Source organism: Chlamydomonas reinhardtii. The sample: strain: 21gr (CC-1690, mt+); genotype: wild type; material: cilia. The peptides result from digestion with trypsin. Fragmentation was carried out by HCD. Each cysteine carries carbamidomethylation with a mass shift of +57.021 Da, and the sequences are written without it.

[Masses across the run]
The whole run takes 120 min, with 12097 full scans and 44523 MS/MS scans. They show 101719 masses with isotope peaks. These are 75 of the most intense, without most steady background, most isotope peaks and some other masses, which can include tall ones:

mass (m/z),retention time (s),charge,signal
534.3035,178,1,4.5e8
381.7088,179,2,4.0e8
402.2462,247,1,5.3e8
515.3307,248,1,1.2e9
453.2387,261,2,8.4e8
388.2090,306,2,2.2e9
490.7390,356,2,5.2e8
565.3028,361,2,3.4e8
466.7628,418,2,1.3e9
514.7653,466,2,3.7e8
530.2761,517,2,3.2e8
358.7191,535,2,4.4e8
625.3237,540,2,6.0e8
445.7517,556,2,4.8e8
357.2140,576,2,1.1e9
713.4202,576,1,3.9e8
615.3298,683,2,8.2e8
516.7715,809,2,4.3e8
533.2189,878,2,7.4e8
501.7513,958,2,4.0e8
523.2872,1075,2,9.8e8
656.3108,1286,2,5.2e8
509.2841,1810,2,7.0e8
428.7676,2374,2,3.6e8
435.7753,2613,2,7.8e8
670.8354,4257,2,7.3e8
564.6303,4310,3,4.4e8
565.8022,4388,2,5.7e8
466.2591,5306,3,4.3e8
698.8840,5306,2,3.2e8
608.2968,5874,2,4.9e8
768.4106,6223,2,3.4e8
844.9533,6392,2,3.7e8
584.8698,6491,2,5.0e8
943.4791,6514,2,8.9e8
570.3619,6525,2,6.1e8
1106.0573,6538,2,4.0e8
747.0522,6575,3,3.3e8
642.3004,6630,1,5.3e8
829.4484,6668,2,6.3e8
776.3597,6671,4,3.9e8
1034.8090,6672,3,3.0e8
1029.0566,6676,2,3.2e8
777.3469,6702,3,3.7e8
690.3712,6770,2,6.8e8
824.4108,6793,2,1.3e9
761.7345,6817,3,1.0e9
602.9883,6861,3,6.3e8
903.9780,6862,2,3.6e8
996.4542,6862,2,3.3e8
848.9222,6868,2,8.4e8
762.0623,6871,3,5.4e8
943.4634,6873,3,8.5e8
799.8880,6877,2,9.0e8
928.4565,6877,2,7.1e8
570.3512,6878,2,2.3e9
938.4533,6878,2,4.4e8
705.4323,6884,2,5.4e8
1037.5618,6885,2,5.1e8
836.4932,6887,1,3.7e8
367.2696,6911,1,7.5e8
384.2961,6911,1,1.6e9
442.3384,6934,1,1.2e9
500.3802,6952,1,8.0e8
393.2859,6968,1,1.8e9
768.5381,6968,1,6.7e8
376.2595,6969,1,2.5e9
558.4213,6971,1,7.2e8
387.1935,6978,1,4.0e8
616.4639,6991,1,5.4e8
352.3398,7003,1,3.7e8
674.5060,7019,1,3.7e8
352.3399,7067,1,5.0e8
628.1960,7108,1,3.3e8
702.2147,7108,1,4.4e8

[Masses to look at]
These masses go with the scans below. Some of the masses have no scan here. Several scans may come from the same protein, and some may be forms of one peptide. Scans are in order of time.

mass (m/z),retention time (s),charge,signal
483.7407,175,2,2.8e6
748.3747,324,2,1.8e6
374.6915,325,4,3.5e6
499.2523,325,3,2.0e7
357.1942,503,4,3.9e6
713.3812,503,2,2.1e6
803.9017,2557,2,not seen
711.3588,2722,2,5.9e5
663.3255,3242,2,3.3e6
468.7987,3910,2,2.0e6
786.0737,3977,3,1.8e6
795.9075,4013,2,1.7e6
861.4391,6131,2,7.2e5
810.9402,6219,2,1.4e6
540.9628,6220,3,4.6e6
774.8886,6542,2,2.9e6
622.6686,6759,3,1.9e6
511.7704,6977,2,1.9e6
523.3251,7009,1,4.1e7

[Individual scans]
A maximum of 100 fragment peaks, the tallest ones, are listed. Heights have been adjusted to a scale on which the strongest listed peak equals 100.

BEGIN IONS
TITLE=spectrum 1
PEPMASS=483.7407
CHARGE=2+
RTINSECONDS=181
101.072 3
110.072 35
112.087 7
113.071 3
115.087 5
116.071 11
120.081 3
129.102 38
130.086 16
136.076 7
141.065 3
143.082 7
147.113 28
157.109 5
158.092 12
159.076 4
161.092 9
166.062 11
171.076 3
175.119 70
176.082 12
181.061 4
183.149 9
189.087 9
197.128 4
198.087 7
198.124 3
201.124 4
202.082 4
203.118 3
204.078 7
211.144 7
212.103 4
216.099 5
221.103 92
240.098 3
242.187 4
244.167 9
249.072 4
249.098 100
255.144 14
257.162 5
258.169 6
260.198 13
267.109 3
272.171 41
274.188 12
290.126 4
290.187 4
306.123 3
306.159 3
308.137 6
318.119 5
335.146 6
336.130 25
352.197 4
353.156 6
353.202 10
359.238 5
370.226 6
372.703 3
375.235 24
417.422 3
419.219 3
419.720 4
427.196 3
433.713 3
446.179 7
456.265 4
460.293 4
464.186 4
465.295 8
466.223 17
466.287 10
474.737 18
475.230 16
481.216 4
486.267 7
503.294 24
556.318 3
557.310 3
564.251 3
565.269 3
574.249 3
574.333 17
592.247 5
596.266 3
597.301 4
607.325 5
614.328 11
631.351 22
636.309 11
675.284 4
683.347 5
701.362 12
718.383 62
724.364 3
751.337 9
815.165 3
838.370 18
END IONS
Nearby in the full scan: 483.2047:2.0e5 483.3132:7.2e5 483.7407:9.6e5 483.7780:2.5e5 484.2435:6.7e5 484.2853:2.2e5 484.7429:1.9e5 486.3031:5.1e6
Candidate: (pyro)-QHSQQTVR - 99%
Protein: IQ motif and ubiquitin-like domain-containing protein (CHLRE_12g502000v5, A0A2K3D359)
Matched peaks: [(101.072, "imm. Q"), (110.072, "imm. H"), (112.087, "imm. R-NH3"), (157.109, "y1-H2O"), (158.092, "y1-NH3"), (175.119, "y1"), (198.087, "int SQ-H2O"), (201.124, "int TV"), (216.099, "int SQ"), (221.103, "a2"), (249.098, "b2"), (257.162, "y2-NH3"), (274.188, "y2"), (308.137, "a3"), (318.119, "b3-H2O"), (335.146, "int HSQ-H2O"), (336.130, "b3"), (353.156, "int HSQ"), (375.235, "y3"), (419.219, "y7-H2O(2+)"), (446.179, "b4-H2O"), (464.186, "b4"), (474.737, "prec-H2O(2+)"), (475.230, "prec-NH3(2+)"), (481.216, "int HSQQ"), (486.267, "y4-NH3"), (503.294, "y4"), (564.251, "a5"), (592.247, "b5"), (614.328, "y5-NH3"), (631.351, "y5"), (675.284, "b6-H2O"), (701.362, "y6-NH3"), (718.383, "y6")]

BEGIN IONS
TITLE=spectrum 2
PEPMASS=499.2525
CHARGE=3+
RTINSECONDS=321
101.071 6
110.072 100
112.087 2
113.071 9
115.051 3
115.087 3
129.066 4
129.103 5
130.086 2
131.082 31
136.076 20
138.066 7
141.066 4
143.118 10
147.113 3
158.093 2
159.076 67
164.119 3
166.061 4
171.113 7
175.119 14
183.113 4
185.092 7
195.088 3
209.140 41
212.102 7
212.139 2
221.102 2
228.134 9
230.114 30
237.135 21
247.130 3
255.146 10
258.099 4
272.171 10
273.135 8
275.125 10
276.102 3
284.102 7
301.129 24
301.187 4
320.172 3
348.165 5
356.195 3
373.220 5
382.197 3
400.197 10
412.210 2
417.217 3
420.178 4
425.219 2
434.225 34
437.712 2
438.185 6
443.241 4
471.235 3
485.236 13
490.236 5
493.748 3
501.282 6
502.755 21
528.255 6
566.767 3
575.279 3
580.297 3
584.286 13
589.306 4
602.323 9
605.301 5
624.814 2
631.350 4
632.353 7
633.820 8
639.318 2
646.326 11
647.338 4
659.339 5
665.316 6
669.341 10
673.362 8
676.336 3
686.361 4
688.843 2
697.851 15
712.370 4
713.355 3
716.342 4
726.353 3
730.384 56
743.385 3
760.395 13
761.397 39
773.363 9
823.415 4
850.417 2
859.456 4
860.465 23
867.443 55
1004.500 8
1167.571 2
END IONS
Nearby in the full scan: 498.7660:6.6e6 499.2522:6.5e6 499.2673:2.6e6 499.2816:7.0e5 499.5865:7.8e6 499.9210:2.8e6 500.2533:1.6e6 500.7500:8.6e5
Candidate: TGAVYHHGATQTPR - 99%
Protein: IQ motif and ubiquitin-like domain-containing protein (CHLRE_12g502000v5, A0A2K3D359)
Matched peaks: [(101.071, "imm. Q"), (110.072, "imm. H"), (112.087, "imm. R-NH3"), (129.066, "int GA"), (131.082, "a2"), (136.076, "imm. Y"), (141.066, "b2-H2O"), (143.118, "int AV-CO"), (158.093, "y1-NH3"), (159.076, "b2"), (171.113, "int AV"), (175.119, "y1"), (195.088, "int HG"), (212.102, "b3-H2O"), (228.134, "int GAV"), (230.114, "b3"), (247.130, "int HH-CO"), (255.146, "y2-NH3"), (272.171, "y2"), (273.135, "int YH-CO"), (275.125, "int HH"), (301.129, "int YH"), (356.195, "y3-NH3"), (373.220, "y3"), (400.197, "int VYH"), (425.219, "y8-H2O(2+)"), (434.225, "y8(2+)"), (471.235, "int AVYH"), (493.748, "y9-H2O(2+)"), (501.282, "y4"), (502.755, "y9(2+)"), (575.279, "y10-H2O(2+)"), (584.286, "y10(2+)"), (602.323, "y5"), (624.814, "y11-H2O(2+)"), (633.820, "y11(2+)"), (669.341, "y12(2+)"), (673.362, "y6"), (688.843, "y13-H2O(2+)"), (697.851, "y13(2+)"), (712.370, "y7-H2O"), (713.355, "y7-NH3"), (730.384, "y7"), (850.417, "y8-NH3"), (867.443, "y8"), (1004.500, "y9"), (1167.571, "y10")]

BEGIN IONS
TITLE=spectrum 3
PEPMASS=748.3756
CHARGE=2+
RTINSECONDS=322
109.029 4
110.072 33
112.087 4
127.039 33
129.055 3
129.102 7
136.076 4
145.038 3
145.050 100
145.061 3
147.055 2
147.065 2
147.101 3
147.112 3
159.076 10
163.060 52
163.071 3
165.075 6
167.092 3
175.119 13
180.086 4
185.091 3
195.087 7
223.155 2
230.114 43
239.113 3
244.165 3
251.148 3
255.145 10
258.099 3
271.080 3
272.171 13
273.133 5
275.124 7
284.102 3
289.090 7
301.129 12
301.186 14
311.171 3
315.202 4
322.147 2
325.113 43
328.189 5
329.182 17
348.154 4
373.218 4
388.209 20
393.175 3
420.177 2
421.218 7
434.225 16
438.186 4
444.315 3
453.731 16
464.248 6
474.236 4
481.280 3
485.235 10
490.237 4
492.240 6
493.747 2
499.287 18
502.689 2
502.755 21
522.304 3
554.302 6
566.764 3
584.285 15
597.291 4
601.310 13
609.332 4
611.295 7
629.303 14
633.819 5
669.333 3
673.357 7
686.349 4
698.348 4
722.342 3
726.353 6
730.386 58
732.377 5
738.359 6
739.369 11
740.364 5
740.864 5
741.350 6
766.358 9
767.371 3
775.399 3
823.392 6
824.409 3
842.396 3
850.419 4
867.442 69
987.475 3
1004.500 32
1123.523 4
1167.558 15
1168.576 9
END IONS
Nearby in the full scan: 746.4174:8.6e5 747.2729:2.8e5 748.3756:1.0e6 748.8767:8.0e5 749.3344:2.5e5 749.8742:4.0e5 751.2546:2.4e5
The same neutral mass as scan 2, at another charge and at about the same time. The peaks in common include scan 2's y8, y8(2+), y9, y9(2+), y10, y10(2+), y11(2+) and y12(2+).
Candidate: TGAVYHHGATQTPR - 99%
Protein: IQ motif and ubiquitin-like domain-containing protein (CHLRE_12g502000v5, A0A2K3D359)
Matched peaks: [(110.072, "imm. H"), (112.087, "imm. R-NH3"), (136.076, "imm. Y"), (159.076, "b2"), (167.092, "int HG-CO"), (175.119, "y1"), (195.087, "int HG"), (230.114, "b3"), (255.145, "y2-NH3"), (272.171, "y2"), (273.133, "int YH-CO"), (275.124, "int HH"), (301.129, "int YH"), (301.186, "a4"), (311.171, "b4-H2O"), (329.182, "b4"), (373.218, "y3"), (434.225, "y8(2+)"), (438.186, "int YHH"), (464.248, "a5"), (474.236, "b5-H2O"), (492.240, "b5"), (493.747, "y9-H2O(2+)"), (502.755, "y9(2+)"), (584.285, "y10(2+)"), (601.310, "a6"), (611.295, "b6-H2O"), (629.303, "b6"), (633.819, "y11(2+)"), (669.333, "y12(2+)"), (673.357, "y6"), (730.386, "y7"), (739.369, "prec-H2O(2+)"), (766.358, "b7"), (823.392, "b8"), (850.419, "y8-NH3"), (867.442, "y8"), (987.475, "y9-NH3"), (1004.500, "y9"), (1123.523, "b11"), (1167.558, "y10")]

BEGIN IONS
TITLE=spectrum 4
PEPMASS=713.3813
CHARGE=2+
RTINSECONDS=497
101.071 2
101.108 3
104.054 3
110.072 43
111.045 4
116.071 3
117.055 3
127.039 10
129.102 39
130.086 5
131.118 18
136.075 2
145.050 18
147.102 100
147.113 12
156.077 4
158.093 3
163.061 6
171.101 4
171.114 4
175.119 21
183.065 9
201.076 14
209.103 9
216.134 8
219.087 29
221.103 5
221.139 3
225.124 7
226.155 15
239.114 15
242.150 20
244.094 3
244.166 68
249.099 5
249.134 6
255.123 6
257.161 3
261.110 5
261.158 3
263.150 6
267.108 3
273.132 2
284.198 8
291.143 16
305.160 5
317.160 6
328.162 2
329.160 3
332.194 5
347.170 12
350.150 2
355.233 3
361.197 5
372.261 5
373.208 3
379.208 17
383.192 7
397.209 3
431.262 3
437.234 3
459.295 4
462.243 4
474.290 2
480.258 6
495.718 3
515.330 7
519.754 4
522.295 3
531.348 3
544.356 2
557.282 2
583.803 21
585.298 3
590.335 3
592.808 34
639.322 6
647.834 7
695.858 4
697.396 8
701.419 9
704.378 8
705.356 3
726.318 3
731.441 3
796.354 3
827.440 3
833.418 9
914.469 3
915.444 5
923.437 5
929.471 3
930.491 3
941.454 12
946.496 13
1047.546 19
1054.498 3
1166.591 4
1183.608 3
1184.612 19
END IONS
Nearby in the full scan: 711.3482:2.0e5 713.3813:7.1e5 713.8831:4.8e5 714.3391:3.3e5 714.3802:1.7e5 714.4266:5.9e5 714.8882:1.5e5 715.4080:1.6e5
Candidate: IQHTLNEMSKPK - 98%
Protein: IQ motif and ubiquitin-like domain-containing protein (CHLRE_12g502000v5, A0A2K3D359)
Matched peaks: [(101.071, "imm. Q"), (101.108, "imm. K"), (104.054, "imm. M"), (110.072, "imm. H"), (129.102, "y1-H2O"), (130.086, "y1-NH3"), (147.113, "y1"), (225.124, "b2-NH3"), (226.155, "y2-H2O"), (242.150, "b2"), (244.166, "y2"), (355.233, "y3-NH3"), (361.197, "b3-H2O"), (372.261, "y3"), (379.208, "b3"), (459.295, "y4"), (462.243, "b4-H2O"), (480.258, "b4"), (583.803, "y10-H2O(2+)"), (590.335, "y5"), (592.808, "y10(2+)"), (647.834, "y11-H2O(2+)"), (704.378, "prec-H2O(2+)"), (833.418, "y7"), (929.471, "y8-NH3"), (946.496, "y8"), (1047.546, "y9"), (1054.498, "b9"), (1166.591, "y10-H2O"), (1184.612, "y10")]

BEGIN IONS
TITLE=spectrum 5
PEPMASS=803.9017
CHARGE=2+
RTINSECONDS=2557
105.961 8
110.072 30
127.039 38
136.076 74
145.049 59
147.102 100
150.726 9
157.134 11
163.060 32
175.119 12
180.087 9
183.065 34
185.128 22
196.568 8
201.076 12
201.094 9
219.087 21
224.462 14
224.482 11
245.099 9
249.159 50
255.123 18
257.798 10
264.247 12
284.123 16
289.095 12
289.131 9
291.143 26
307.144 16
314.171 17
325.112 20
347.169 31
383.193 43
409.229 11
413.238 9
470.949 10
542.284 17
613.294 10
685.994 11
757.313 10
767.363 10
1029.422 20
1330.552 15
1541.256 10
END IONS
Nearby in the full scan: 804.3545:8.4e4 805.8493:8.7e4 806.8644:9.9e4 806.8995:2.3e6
Candidate: AIEVEVAQGPGM(ox)PHR - 90%
Protein: IQ motif and ubiquitin-like domain-containing protein (CHLRE_12g502000v5, A0A2K3D359)
Matched peaks: [(110.072, "imm. H"), (157.134, "a2"), (175.119, "y1"), (185.128, "b2"), (314.171, "b3"), (409.229, "y3"), (413.238, "b4"), (542.284, "b5"), (613.294, "y5"), (767.363, "y7")]

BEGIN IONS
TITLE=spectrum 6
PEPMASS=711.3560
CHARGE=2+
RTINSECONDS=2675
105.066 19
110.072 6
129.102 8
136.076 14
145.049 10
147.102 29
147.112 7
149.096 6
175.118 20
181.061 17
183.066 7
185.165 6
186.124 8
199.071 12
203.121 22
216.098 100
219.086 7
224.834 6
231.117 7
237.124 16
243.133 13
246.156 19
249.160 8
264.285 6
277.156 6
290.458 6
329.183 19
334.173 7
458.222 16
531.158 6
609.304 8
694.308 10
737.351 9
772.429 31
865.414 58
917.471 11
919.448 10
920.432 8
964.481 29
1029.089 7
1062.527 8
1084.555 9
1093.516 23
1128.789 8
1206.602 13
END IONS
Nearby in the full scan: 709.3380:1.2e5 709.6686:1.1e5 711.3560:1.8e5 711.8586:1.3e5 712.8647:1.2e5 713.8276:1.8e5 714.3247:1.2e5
Candidate: SQIEVGAQAYEAR - 99%
Protein: IQ motif and ubiquitin-like domain-containing protein (CHLRE_12g502000v5, A0A2K3D359)
Matched peaks: [(136.076, "imm. Y"), (175.118, "y1"), (199.071, "b2-NH3"), (216.098, "b2"), (243.133, "int IE"), (246.156, "y2"), (329.183, "b3"), (458.222, "b4"), (609.304, "y5"), (737.351, "y6"), (865.414, "y8"), (964.481, "y9"), (1093.516, "y10"), (1206.602, "y11")]

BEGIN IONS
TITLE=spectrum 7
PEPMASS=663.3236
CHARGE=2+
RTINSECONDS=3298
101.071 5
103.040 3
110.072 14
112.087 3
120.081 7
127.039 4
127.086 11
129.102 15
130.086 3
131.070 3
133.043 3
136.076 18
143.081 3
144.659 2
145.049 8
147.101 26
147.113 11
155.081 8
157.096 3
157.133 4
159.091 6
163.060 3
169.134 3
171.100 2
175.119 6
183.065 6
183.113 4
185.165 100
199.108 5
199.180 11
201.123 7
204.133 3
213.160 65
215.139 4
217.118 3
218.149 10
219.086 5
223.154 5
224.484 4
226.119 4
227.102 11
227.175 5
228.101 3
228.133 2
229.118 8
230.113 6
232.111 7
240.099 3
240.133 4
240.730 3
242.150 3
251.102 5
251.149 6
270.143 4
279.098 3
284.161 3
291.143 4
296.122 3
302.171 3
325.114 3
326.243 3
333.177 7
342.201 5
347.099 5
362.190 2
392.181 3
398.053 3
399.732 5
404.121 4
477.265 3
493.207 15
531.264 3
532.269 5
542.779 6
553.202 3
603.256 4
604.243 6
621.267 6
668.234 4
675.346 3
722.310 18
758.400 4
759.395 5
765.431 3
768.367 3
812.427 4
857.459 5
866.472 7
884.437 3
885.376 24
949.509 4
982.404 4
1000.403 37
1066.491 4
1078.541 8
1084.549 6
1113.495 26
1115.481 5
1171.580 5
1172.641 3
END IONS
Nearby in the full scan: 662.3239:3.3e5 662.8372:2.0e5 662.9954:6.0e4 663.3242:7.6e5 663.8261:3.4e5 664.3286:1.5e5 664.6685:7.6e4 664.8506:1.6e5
Candidate: VLLDYTQCDAK - 99%
Protein: IQ motif and ubiquitin-like domain-containing protein (CHLRE_12g502000v5, A0A2K3D359)
Matched peaks: [(101.071, "imm. Q"), (129.102, "y1-H2O"), (130.086, "y1-NH3"), (133.043, "imm. C(cam)"), (136.076, "imm. Y"), (147.113, "y1"), (185.165, "a2"), (199.180, "int LL-CO"), (201.123, "y2-NH3"), (213.160, "b2"), (218.149, "y2"), (227.175, "int LL"), (229.118, "int LD"), (230.113, "int TQ"), (251.102, "int DY-CO"), (279.098, "int DY"), (326.243, "b3"), (333.177, "y3"), (342.201, "int LLD"), (347.099, "int CDA"), (392.181, "int LDY"), (404.121, "int QCD"), (493.207, "y4"), (603.256, "y5-H2O"), (604.243, "y5-NH3"), (621.267, "y5"), (722.310, "y6"), (885.376, "y7"), (1000.403, "y8"), (1113.495, "y9")]

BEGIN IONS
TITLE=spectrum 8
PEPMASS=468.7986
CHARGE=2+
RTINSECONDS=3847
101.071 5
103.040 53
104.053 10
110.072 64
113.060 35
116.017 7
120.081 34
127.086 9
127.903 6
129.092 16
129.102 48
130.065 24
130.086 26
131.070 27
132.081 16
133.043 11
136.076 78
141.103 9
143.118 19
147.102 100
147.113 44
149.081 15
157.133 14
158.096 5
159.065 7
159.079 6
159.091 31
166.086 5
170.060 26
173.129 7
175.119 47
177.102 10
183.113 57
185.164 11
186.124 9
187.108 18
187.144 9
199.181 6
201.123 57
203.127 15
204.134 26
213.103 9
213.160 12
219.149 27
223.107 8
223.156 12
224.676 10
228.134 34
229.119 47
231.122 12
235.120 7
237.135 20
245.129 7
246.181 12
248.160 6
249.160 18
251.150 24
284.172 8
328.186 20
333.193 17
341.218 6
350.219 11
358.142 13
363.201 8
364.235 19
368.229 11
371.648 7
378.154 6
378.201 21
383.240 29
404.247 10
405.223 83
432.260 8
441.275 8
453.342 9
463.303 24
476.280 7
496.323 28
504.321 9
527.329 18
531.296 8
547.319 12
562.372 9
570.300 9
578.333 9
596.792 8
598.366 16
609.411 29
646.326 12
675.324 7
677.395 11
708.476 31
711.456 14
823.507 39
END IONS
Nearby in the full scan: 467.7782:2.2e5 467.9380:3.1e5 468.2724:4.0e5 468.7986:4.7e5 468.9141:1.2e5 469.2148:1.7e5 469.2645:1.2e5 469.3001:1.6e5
Candidate: LDVLLHVK - 99%
Protein: IQ motif and ubiquitin-like domain-containing protein (CHLRE_12g502000v5, A0A2K3D359)
Matched peaks: [(110.072, "imm. H"), (129.102, "y1-H2O"), (130.086, "y1-NH3"), (147.113, "y1"), (201.123, "a2"), (229.119, "b2"), (246.181, "y2"), (328.186, "b3"), (350.219, "int LHV"), (364.235, "int LLH"), (383.240, "y3"), (441.275, "b4"), (463.303, "int VLLH"), (496.323, "y4"), (609.411, "y5"), (708.476, "y6"), (823.507, "y7")]
Likely also present: INLAAAPIR (2+), giving y1 175.119, b2 228.134, b3 341.218, y5 527.329, y6 598.366, y7 711.456

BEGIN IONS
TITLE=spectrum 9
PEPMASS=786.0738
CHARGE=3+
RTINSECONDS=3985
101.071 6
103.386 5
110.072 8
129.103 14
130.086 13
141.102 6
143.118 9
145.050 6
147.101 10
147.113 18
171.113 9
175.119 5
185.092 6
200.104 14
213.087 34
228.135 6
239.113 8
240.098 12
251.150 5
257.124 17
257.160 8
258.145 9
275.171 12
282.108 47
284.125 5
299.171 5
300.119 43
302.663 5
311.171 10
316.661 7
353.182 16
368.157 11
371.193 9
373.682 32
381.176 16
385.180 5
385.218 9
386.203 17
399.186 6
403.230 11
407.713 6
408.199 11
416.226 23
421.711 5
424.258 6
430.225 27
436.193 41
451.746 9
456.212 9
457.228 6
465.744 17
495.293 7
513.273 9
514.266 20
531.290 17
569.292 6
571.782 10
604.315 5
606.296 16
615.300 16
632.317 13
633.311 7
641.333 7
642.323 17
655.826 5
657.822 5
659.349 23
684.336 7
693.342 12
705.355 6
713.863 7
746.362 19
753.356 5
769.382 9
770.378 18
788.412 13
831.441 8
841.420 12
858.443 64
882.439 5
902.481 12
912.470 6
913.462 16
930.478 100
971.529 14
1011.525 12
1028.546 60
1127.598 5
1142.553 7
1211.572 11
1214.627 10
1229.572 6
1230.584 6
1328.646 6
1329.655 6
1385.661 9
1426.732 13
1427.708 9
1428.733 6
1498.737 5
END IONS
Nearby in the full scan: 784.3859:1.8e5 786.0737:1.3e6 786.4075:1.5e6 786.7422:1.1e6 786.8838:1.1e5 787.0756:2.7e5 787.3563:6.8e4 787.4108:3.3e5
Candidate: PGSGHPVNLAPDSVGLAQQQQQK - 99%
Protein: IQ motif and ubiquitin-like domain-containing protein (CHLRE_12g502000v5, A0A2K3D359)
Matched peaks: [(101.071, "imm. Q"), (110.072, "imm. H"), (129.103, "y1-H2O"), (130.086, "y1-NH3"), (143.118, "int GL-CO"), (147.113, "y1"), (171.113, "int GL"), (185.092, "int PD-CO"), (200.104, "int AQ"), (213.087, "int PD"), (228.135, "int NL"), (257.124, "int QQ"), (257.160, "y2-H2O"), (258.145, "y2-NH3"), (275.171, "y2"), (282.108, "int PDS-H2O"), (284.125, "int APD"), (299.171, "int NLA"), (300.119, "int PDS"), (311.171, "int PVN"), (316.661, "b7(2+)"), (373.682, "b8(2+)"), (385.180, "int QQQ"), (385.218, "y3-H2O"), (386.203, "y3-NH3"), (399.186, "int PDSV"), (403.230, "y3"), (408.199, "a5"), (421.711, "b9-NH3(2+)"), (424.258, "int PVNL"), (430.225, "b9(2+)"), (436.193, "b5"), (457.228, "b10-NH3(2+)"), (465.744, "b10(2+)"), (495.293, "int PVNLA"), (513.273, "y4-H2O"), (514.266, "b11(2+)"), (531.290, "y4"), (569.292, "int PDSVGL"), (571.782, "b12(2+)"), (604.315, "a7"), (606.296, "b13-H2O(2+)"), (615.300, "b13(2+)"), (632.317, "b7"), (642.323, "y5-NH3"), (655.826, "b14-H2O(2+)"), (659.349, "y5"), (684.336, "b15-H2O(2+)"), (693.342, "b15(2+)"), (705.355, "y13-NH3(2+)"), (713.863, "y13(2+)"), (746.362, "b8"), (770.378, "y6-NH3"), (841.420, "b9-H2O"), (858.443, "y7"), (902.481, "a10"), (912.470, "y17(2+)"), (913.462, "b19(2+)"), (930.478, "b10"), (971.529, "y8"), (1011.525, "y9-NH3"), (1028.546, "y9"), (1127.598, "y10"), (1142.553, "b12"), (1211.572, "b13-H2O"), (1214.627, "y11"), (1229.572, "b13"), (1230.584, "b13 M+1"), (1328.646, "b14"), (1329.655, "y12"), (1385.661, "b15"), (1426.732, "y13"), (1498.737, "b16")]

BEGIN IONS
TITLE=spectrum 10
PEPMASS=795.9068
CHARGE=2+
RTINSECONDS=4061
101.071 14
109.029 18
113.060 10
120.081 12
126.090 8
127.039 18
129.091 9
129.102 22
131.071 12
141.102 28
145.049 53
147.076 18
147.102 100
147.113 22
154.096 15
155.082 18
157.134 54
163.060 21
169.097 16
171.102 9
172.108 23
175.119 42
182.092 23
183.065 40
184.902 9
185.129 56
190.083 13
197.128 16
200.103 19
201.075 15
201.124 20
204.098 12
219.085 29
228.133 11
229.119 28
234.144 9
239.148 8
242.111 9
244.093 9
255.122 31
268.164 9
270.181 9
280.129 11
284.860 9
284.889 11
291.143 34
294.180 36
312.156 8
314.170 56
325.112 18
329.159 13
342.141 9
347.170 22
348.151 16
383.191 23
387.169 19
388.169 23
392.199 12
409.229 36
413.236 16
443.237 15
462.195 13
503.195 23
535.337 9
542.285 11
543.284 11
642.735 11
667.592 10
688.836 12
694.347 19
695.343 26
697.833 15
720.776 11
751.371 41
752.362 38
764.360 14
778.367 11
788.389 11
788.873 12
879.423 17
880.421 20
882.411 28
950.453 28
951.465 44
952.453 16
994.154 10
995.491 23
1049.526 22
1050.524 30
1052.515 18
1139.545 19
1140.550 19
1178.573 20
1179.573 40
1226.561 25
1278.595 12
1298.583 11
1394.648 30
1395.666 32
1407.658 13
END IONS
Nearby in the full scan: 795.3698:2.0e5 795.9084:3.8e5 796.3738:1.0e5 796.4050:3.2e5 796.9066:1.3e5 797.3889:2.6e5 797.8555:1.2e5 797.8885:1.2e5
Against scan 5, this peptide measures about 15.99 Da lighter. Recurring here: that scan's b2, b3, b4, b5, y1 and y3. Moved by the same mass: that scan's y7 to 751.371.
Candidate: AIEVEVAQGPGMPHR - 99%
Protein: IQ motif and ubiquitin-like domain-containing protein (CHLRE_12g502000v5, A0A2K3D359)
Matched peaks: [(101.071, "imm. Q"), (157.134, "a2"), (175.119, "y1"), (185.129, "b2"), (314.170, "b3"), (392.199, "y3-NH3"), (409.229, "y3"), (413.236, "b4"), (542.285, "b5"), (694.347, "y6"), (695.343, "y13-NH3(2+)"), (751.371, "y7"), (879.423, "y8"), (950.453, "y9"), (1049.526, "y10"), (1178.573, "y11")]

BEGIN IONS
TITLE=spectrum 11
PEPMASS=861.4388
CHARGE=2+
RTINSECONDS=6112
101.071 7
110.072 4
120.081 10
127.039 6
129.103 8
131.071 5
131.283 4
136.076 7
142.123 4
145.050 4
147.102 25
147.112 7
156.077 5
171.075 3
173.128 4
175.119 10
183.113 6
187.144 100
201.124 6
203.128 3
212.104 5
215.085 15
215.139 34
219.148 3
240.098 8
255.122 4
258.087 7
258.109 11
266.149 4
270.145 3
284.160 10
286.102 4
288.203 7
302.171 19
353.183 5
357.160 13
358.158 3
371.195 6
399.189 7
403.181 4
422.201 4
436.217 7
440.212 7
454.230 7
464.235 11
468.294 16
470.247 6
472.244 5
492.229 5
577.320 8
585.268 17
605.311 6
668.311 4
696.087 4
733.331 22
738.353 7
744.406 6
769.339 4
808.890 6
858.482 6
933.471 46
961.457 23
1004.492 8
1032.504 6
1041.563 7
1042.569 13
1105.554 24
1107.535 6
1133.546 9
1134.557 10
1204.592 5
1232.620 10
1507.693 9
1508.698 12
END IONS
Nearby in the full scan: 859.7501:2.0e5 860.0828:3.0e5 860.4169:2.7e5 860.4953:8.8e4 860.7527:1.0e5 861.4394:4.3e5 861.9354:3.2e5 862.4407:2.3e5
Candidate: unassigned

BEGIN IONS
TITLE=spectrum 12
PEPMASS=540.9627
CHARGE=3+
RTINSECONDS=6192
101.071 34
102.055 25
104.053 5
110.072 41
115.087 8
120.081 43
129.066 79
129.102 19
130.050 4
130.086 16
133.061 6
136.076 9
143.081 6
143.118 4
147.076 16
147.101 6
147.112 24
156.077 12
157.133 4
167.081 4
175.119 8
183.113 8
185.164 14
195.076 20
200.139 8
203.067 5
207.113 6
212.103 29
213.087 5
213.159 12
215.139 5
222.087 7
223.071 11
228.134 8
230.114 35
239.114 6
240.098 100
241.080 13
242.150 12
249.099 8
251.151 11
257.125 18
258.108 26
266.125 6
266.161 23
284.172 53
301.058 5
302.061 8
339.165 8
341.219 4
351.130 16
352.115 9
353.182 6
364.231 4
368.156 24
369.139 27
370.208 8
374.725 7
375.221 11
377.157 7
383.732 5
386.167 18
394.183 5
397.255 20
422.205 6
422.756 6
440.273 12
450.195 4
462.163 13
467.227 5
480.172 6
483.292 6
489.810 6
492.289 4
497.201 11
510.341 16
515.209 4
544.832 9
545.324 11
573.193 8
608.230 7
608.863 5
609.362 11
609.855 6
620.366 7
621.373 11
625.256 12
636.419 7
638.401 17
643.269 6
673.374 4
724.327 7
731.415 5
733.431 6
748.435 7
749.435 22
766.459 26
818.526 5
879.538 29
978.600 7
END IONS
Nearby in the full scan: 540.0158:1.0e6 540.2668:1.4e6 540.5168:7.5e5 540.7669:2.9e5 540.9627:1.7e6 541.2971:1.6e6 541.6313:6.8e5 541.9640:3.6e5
Candidate: EQEQQVLQQLLHK - 98%
Protein: IQ motif and ubiquitin-like domain-containing protein (CHLRE_12g502000v5, A0A2K3D359)
Matched peaks: [(101.071, "imm. Q"), (102.055, "a1"), (110.072, "imm. H"), (129.102, "y1-H2O"), (130.086, "y1-NH3"), (147.112, "y1"), (185.164, "int VL-CO"), (200.139, "int QV-CO"), (213.159, "int VL"), (228.134, "int QV"), (230.114, "a2"), (240.098, "b2-H2O"), (241.080, "b2-NH3"), (242.150, "int LQ"), (251.151, "int LH"), (257.125, "int QQ"), (258.108, "b2"), (266.161, "y2-H2O"), (284.172, "y2"), (341.219, "int QVL"), (364.231, "int LLH"), (368.156, "int QEQ-H2O"), (369.139, "b3-H2O"), (370.208, "int LQQ"), (375.221, "y6-NH3(2+)"), (383.732, "y6(2+)"), (386.167, "int QEQ"), (397.255, "y3"), (440.273, "y7(2+)"), (483.292, "int LQQL"), (489.810, "y8(2+)"), (492.289, "int QLLH"), (497.201, "b4-H2O"), (510.341, "y4"), (515.209, "b4"), (545.324, "y9-NH3(2+)"), (609.362, "y10-NH3(2+)"), (621.373, "y5-NH3"), (625.256, "b5-H2O"), (638.401, "y5"), (643.269, "b5"), (673.374, "y11-H2O(2+)"), (724.327, "b6-H2O"), (749.435, "y6-NH3"), (766.459, "y6"), (879.538, "y7"), (978.600, "y8")]

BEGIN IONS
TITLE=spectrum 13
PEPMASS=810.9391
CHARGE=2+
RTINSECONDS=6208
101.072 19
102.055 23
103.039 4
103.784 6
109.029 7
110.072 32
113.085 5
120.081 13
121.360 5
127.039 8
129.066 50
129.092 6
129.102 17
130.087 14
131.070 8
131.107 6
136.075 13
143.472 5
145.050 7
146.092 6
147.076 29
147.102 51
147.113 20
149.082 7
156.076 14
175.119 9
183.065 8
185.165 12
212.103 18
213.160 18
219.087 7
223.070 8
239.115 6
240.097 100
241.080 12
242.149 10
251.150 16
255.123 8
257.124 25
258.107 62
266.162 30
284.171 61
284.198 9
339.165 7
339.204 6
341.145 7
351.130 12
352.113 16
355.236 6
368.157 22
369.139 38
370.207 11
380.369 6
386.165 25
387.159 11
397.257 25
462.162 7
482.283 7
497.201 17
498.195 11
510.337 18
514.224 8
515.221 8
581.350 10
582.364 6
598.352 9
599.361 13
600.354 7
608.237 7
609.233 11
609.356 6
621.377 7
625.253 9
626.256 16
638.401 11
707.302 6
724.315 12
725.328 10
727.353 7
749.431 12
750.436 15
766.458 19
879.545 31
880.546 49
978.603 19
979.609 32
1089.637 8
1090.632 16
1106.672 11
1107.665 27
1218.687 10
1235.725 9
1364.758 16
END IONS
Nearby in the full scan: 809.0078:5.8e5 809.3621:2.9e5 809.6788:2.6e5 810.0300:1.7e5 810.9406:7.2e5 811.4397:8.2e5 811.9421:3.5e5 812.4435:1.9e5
Same neutral mass as scan 12, in a different charge state and at about the same time. The peaks in common include that scan's y1, y2, y3, y4, y5, y6, y7 and y8.
Candidate: EQEQQVLQQLLHK - 99%
Protein: IQ motif and ubiquitin-like domain-containing protein (CHLRE_12g502000v5, A0A2K3D359)
Matched peaks: [(101.072, "imm. Q"), (102.055, "a1"), (110.072, "imm. H"), (129.102, "y1-H2O"), (130.087, "y1-NH3"), (147.113, "y1"), (240.097, "b2-H2O"), (241.080, "b2-NH3"), (258.107, "b2"), (266.162, "y2-H2O"), (284.171, "y2"), (355.236, "int QLL"), (368.157, "int QEQ-H2O"), (369.139, "b3-H2O"), (370.207, "int LQQ"), (386.165, "int QEQ"), (387.159, "b3"), (397.257, "y3"), (497.201, "b4-H2O"), (510.337, "y4"), (514.224, "int QEQQ"), (609.356, "y10-NH3(2+)"), (621.377, "y5-NH3"), (625.253, "b5-H2O"), (638.401, "y5"), (724.315, "b6-H2O"), (749.431, "y6-NH3"), (766.458, "y6"), (879.545, "y7"), (978.603, "y8"), (1089.637, "y9-NH3"), (1106.672, "y9")]

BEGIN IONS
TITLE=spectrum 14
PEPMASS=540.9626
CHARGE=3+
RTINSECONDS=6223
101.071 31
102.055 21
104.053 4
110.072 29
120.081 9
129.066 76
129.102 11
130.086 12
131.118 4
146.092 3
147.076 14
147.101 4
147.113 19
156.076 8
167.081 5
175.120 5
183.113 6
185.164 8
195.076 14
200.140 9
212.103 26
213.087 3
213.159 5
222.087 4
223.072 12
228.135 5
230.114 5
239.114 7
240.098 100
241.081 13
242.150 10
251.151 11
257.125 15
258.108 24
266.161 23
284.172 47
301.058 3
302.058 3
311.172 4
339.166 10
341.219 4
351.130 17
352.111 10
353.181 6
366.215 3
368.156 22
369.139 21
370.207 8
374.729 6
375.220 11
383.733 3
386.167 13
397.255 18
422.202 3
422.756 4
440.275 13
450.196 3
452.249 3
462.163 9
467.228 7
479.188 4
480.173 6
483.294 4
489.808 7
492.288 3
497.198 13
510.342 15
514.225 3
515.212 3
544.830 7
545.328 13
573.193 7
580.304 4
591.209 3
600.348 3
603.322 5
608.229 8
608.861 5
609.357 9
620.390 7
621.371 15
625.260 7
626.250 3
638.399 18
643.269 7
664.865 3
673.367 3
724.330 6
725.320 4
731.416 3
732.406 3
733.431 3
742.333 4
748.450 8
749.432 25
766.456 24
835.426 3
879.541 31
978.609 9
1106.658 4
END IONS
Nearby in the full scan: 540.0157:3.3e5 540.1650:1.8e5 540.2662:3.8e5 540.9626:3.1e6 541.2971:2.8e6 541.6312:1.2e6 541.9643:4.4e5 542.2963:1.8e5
Same precursor as scan 12. Shared peaks include that scan's y4, y5, y6, y6(2+), y7, y7(2+), y8 and y8(2+).
Candidate: EQEQQVLQQLLHK - 99%
Protein: IQ motif and ubiquitin-like domain-containing protein (CHLRE_12g502000v5, A0A2K3D359)
Matched peaks: [(101.071, "imm. Q"), (102.055, "a1"), (110.072, "imm. H"), (129.102, "y1-H2O"), (130.086, "y1-NH3"), (147.113, "y1"), (185.164, "int VL-CO"), (200.140, "int QV-CO"), (213.159, "int VL"), (228.135, "int QV"), (230.114, "a2"), (240.098, "b2-H2O"), (241.081, "b2-NH3"), (242.150, "int LQ"), (251.151, "int LH"), (257.125, "int QQ"), (258.108, "b2"), (266.161, "y2-H2O"), (284.172, "y2"), (341.219, "int QVL"), (368.156, "int QEQ-H2O"), (369.139, "b3-H2O"), (370.207, "int LQQ"), (375.220, "y6-NH3(2+)"), (383.733, "y6(2+)"), (386.167, "int QEQ"), (397.255, "y3"), (440.275, "y7(2+)"), (483.294, "int LQQL"), (489.808, "y8(2+)"), (497.198, "b4-H2O"), (510.342, "y4"), (514.225, "int QEQQ"), (515.212, "b4"), (545.328, "y9-NH3(2+)"), (609.357, "y10-NH3(2+)"), (621.371, "y5-NH3"), (625.260, "b5-H2O"), (638.399, "y5"), (643.269, "b5"), (724.330, "b6-H2O"), (742.333, "b6"), (749.432, "y6-NH3"), (766.456, "y6"), (879.541, "y7"), (978.609, "y8"), (1106.658, "y9")]

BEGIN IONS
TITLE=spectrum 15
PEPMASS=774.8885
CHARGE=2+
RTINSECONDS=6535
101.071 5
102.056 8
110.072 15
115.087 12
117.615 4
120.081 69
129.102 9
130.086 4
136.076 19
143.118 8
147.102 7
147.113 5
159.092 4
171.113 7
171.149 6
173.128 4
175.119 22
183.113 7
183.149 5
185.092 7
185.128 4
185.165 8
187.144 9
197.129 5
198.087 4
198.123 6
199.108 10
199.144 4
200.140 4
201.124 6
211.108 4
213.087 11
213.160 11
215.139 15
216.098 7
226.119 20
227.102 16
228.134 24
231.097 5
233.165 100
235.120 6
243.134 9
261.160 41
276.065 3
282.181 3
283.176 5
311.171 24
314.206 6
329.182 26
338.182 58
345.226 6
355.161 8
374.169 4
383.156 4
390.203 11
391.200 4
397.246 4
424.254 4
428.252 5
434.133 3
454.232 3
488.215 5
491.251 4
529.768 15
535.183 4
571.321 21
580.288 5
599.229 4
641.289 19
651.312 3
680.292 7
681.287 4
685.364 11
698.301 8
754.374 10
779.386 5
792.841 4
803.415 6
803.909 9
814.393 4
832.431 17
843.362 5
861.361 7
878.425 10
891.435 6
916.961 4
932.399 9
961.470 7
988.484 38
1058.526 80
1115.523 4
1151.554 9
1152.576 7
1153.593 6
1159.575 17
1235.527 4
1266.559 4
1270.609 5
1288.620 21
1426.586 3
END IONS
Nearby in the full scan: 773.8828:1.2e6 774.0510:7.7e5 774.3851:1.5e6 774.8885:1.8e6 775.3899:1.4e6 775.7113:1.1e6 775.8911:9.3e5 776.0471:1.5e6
Candidate: FIETPEFNPEAVR - 99%
Protein: IQ motif and ubiquitin-like domain-containing protein (CHLRE_12g502000v5, A0A2K3D359)
Matched peaks: [(102.056, "imm. E"), (120.081, "imm. F"), (175.119, "y1"), (233.165, "a2"), (261.160, "b2"), (345.226, "y3"), (374.169, "int PEF"), (390.203, "b3"), (488.215, "int PEFN"), (491.251, "b4"), (529.768, "y9(2+)"), (571.321, "y5"), (580.288, "y10(2+)"), (685.364, "y6"), (832.431, "y7"), (961.470, "y8"), (1058.526, "y9"), (1159.575, "y10"), (1270.609, "y11-H2O"), (1288.620, "y11")]

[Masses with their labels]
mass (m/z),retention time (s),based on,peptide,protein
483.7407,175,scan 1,(pyro)-QHSQQTVR,IQ motif and ubiquitin-like domain-containing protein (A0A2K3D359)
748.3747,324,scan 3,TGAVYHHGATQTPR,IQ motif and ubiquitin-like domain-containing protein (A0A2K3D359)
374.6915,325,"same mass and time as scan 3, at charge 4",TGAVYHHGATQTPR,IQ motif and ubiquitin-like domain-containing protein (A0A2K3D359)
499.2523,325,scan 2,TGAVYHHGATQTPR,IQ motif and ubiquitin-like domain-containing protein (A0A2K3D359)
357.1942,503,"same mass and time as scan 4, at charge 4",IQHTLNEMSKPK,IQ motif and ubiquitin-like domain-containing protein (A0A2K3D359)
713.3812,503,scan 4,IQHTLNEMSKPK,IQ motif and ubiquitin-like domain-containing protein (A0A2K3D359)
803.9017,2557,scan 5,AIEVEVAQGPGM(ox)PHR,IQ motif and ubiquitin-like domain-containing protein (A0A2K3D359)
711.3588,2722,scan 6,SQIEVGAQAYEAR,IQ motif and ubiquitin-like domain-containing protein (A0A2K3D359)
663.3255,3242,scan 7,VLLDYTQCDAK,IQ motif and ubiquitin-like domain-containing protein (A0A2K3D359)
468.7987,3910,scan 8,LDVLLHVK,IQ motif and ubiquitin-like domain-containing protein (A0A2K3D359)
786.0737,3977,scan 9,PGSGHPVNLAPDSVGLAQQQQQK,IQ motif and ubiquitin-like domain-containing protein (A0A2K3D359)
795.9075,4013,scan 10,AIEVEVAQGPGMPHR,IQ motif and ubiquitin-like domain-containing protein (A0A2K3D359)
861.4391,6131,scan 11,unknown,-
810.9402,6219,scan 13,EQEQQVLQQLLHK,IQ motif and ubiquitin-like domain-containing protein (A0A2K3D359)
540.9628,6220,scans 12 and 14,EQEQQVLQQLLHK,IQ motif and ubiquitin-like domain-containing protein (A0A2K3D359)
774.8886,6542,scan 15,FIETPEFNPEAVR,IQ motif and ubiquitin-like domain-containing protein (A0A2K3D359)
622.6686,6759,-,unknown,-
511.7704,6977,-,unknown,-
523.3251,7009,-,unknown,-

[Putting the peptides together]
- Scans 1, 2, 3, 4, 5, 6, 7, 8, 9, 10, 12, 13, 14 and 15: 10 peptides of IQ motif and ubiquitin-like domain-containing protein (CHLRE_12g502000v5, A0A2K3D359). These scans cover residues 180-215, 286-300, 304-314, 325-338, 360-367, 494-506, 530-541, 582-589 and 637-649 of its 682 residues.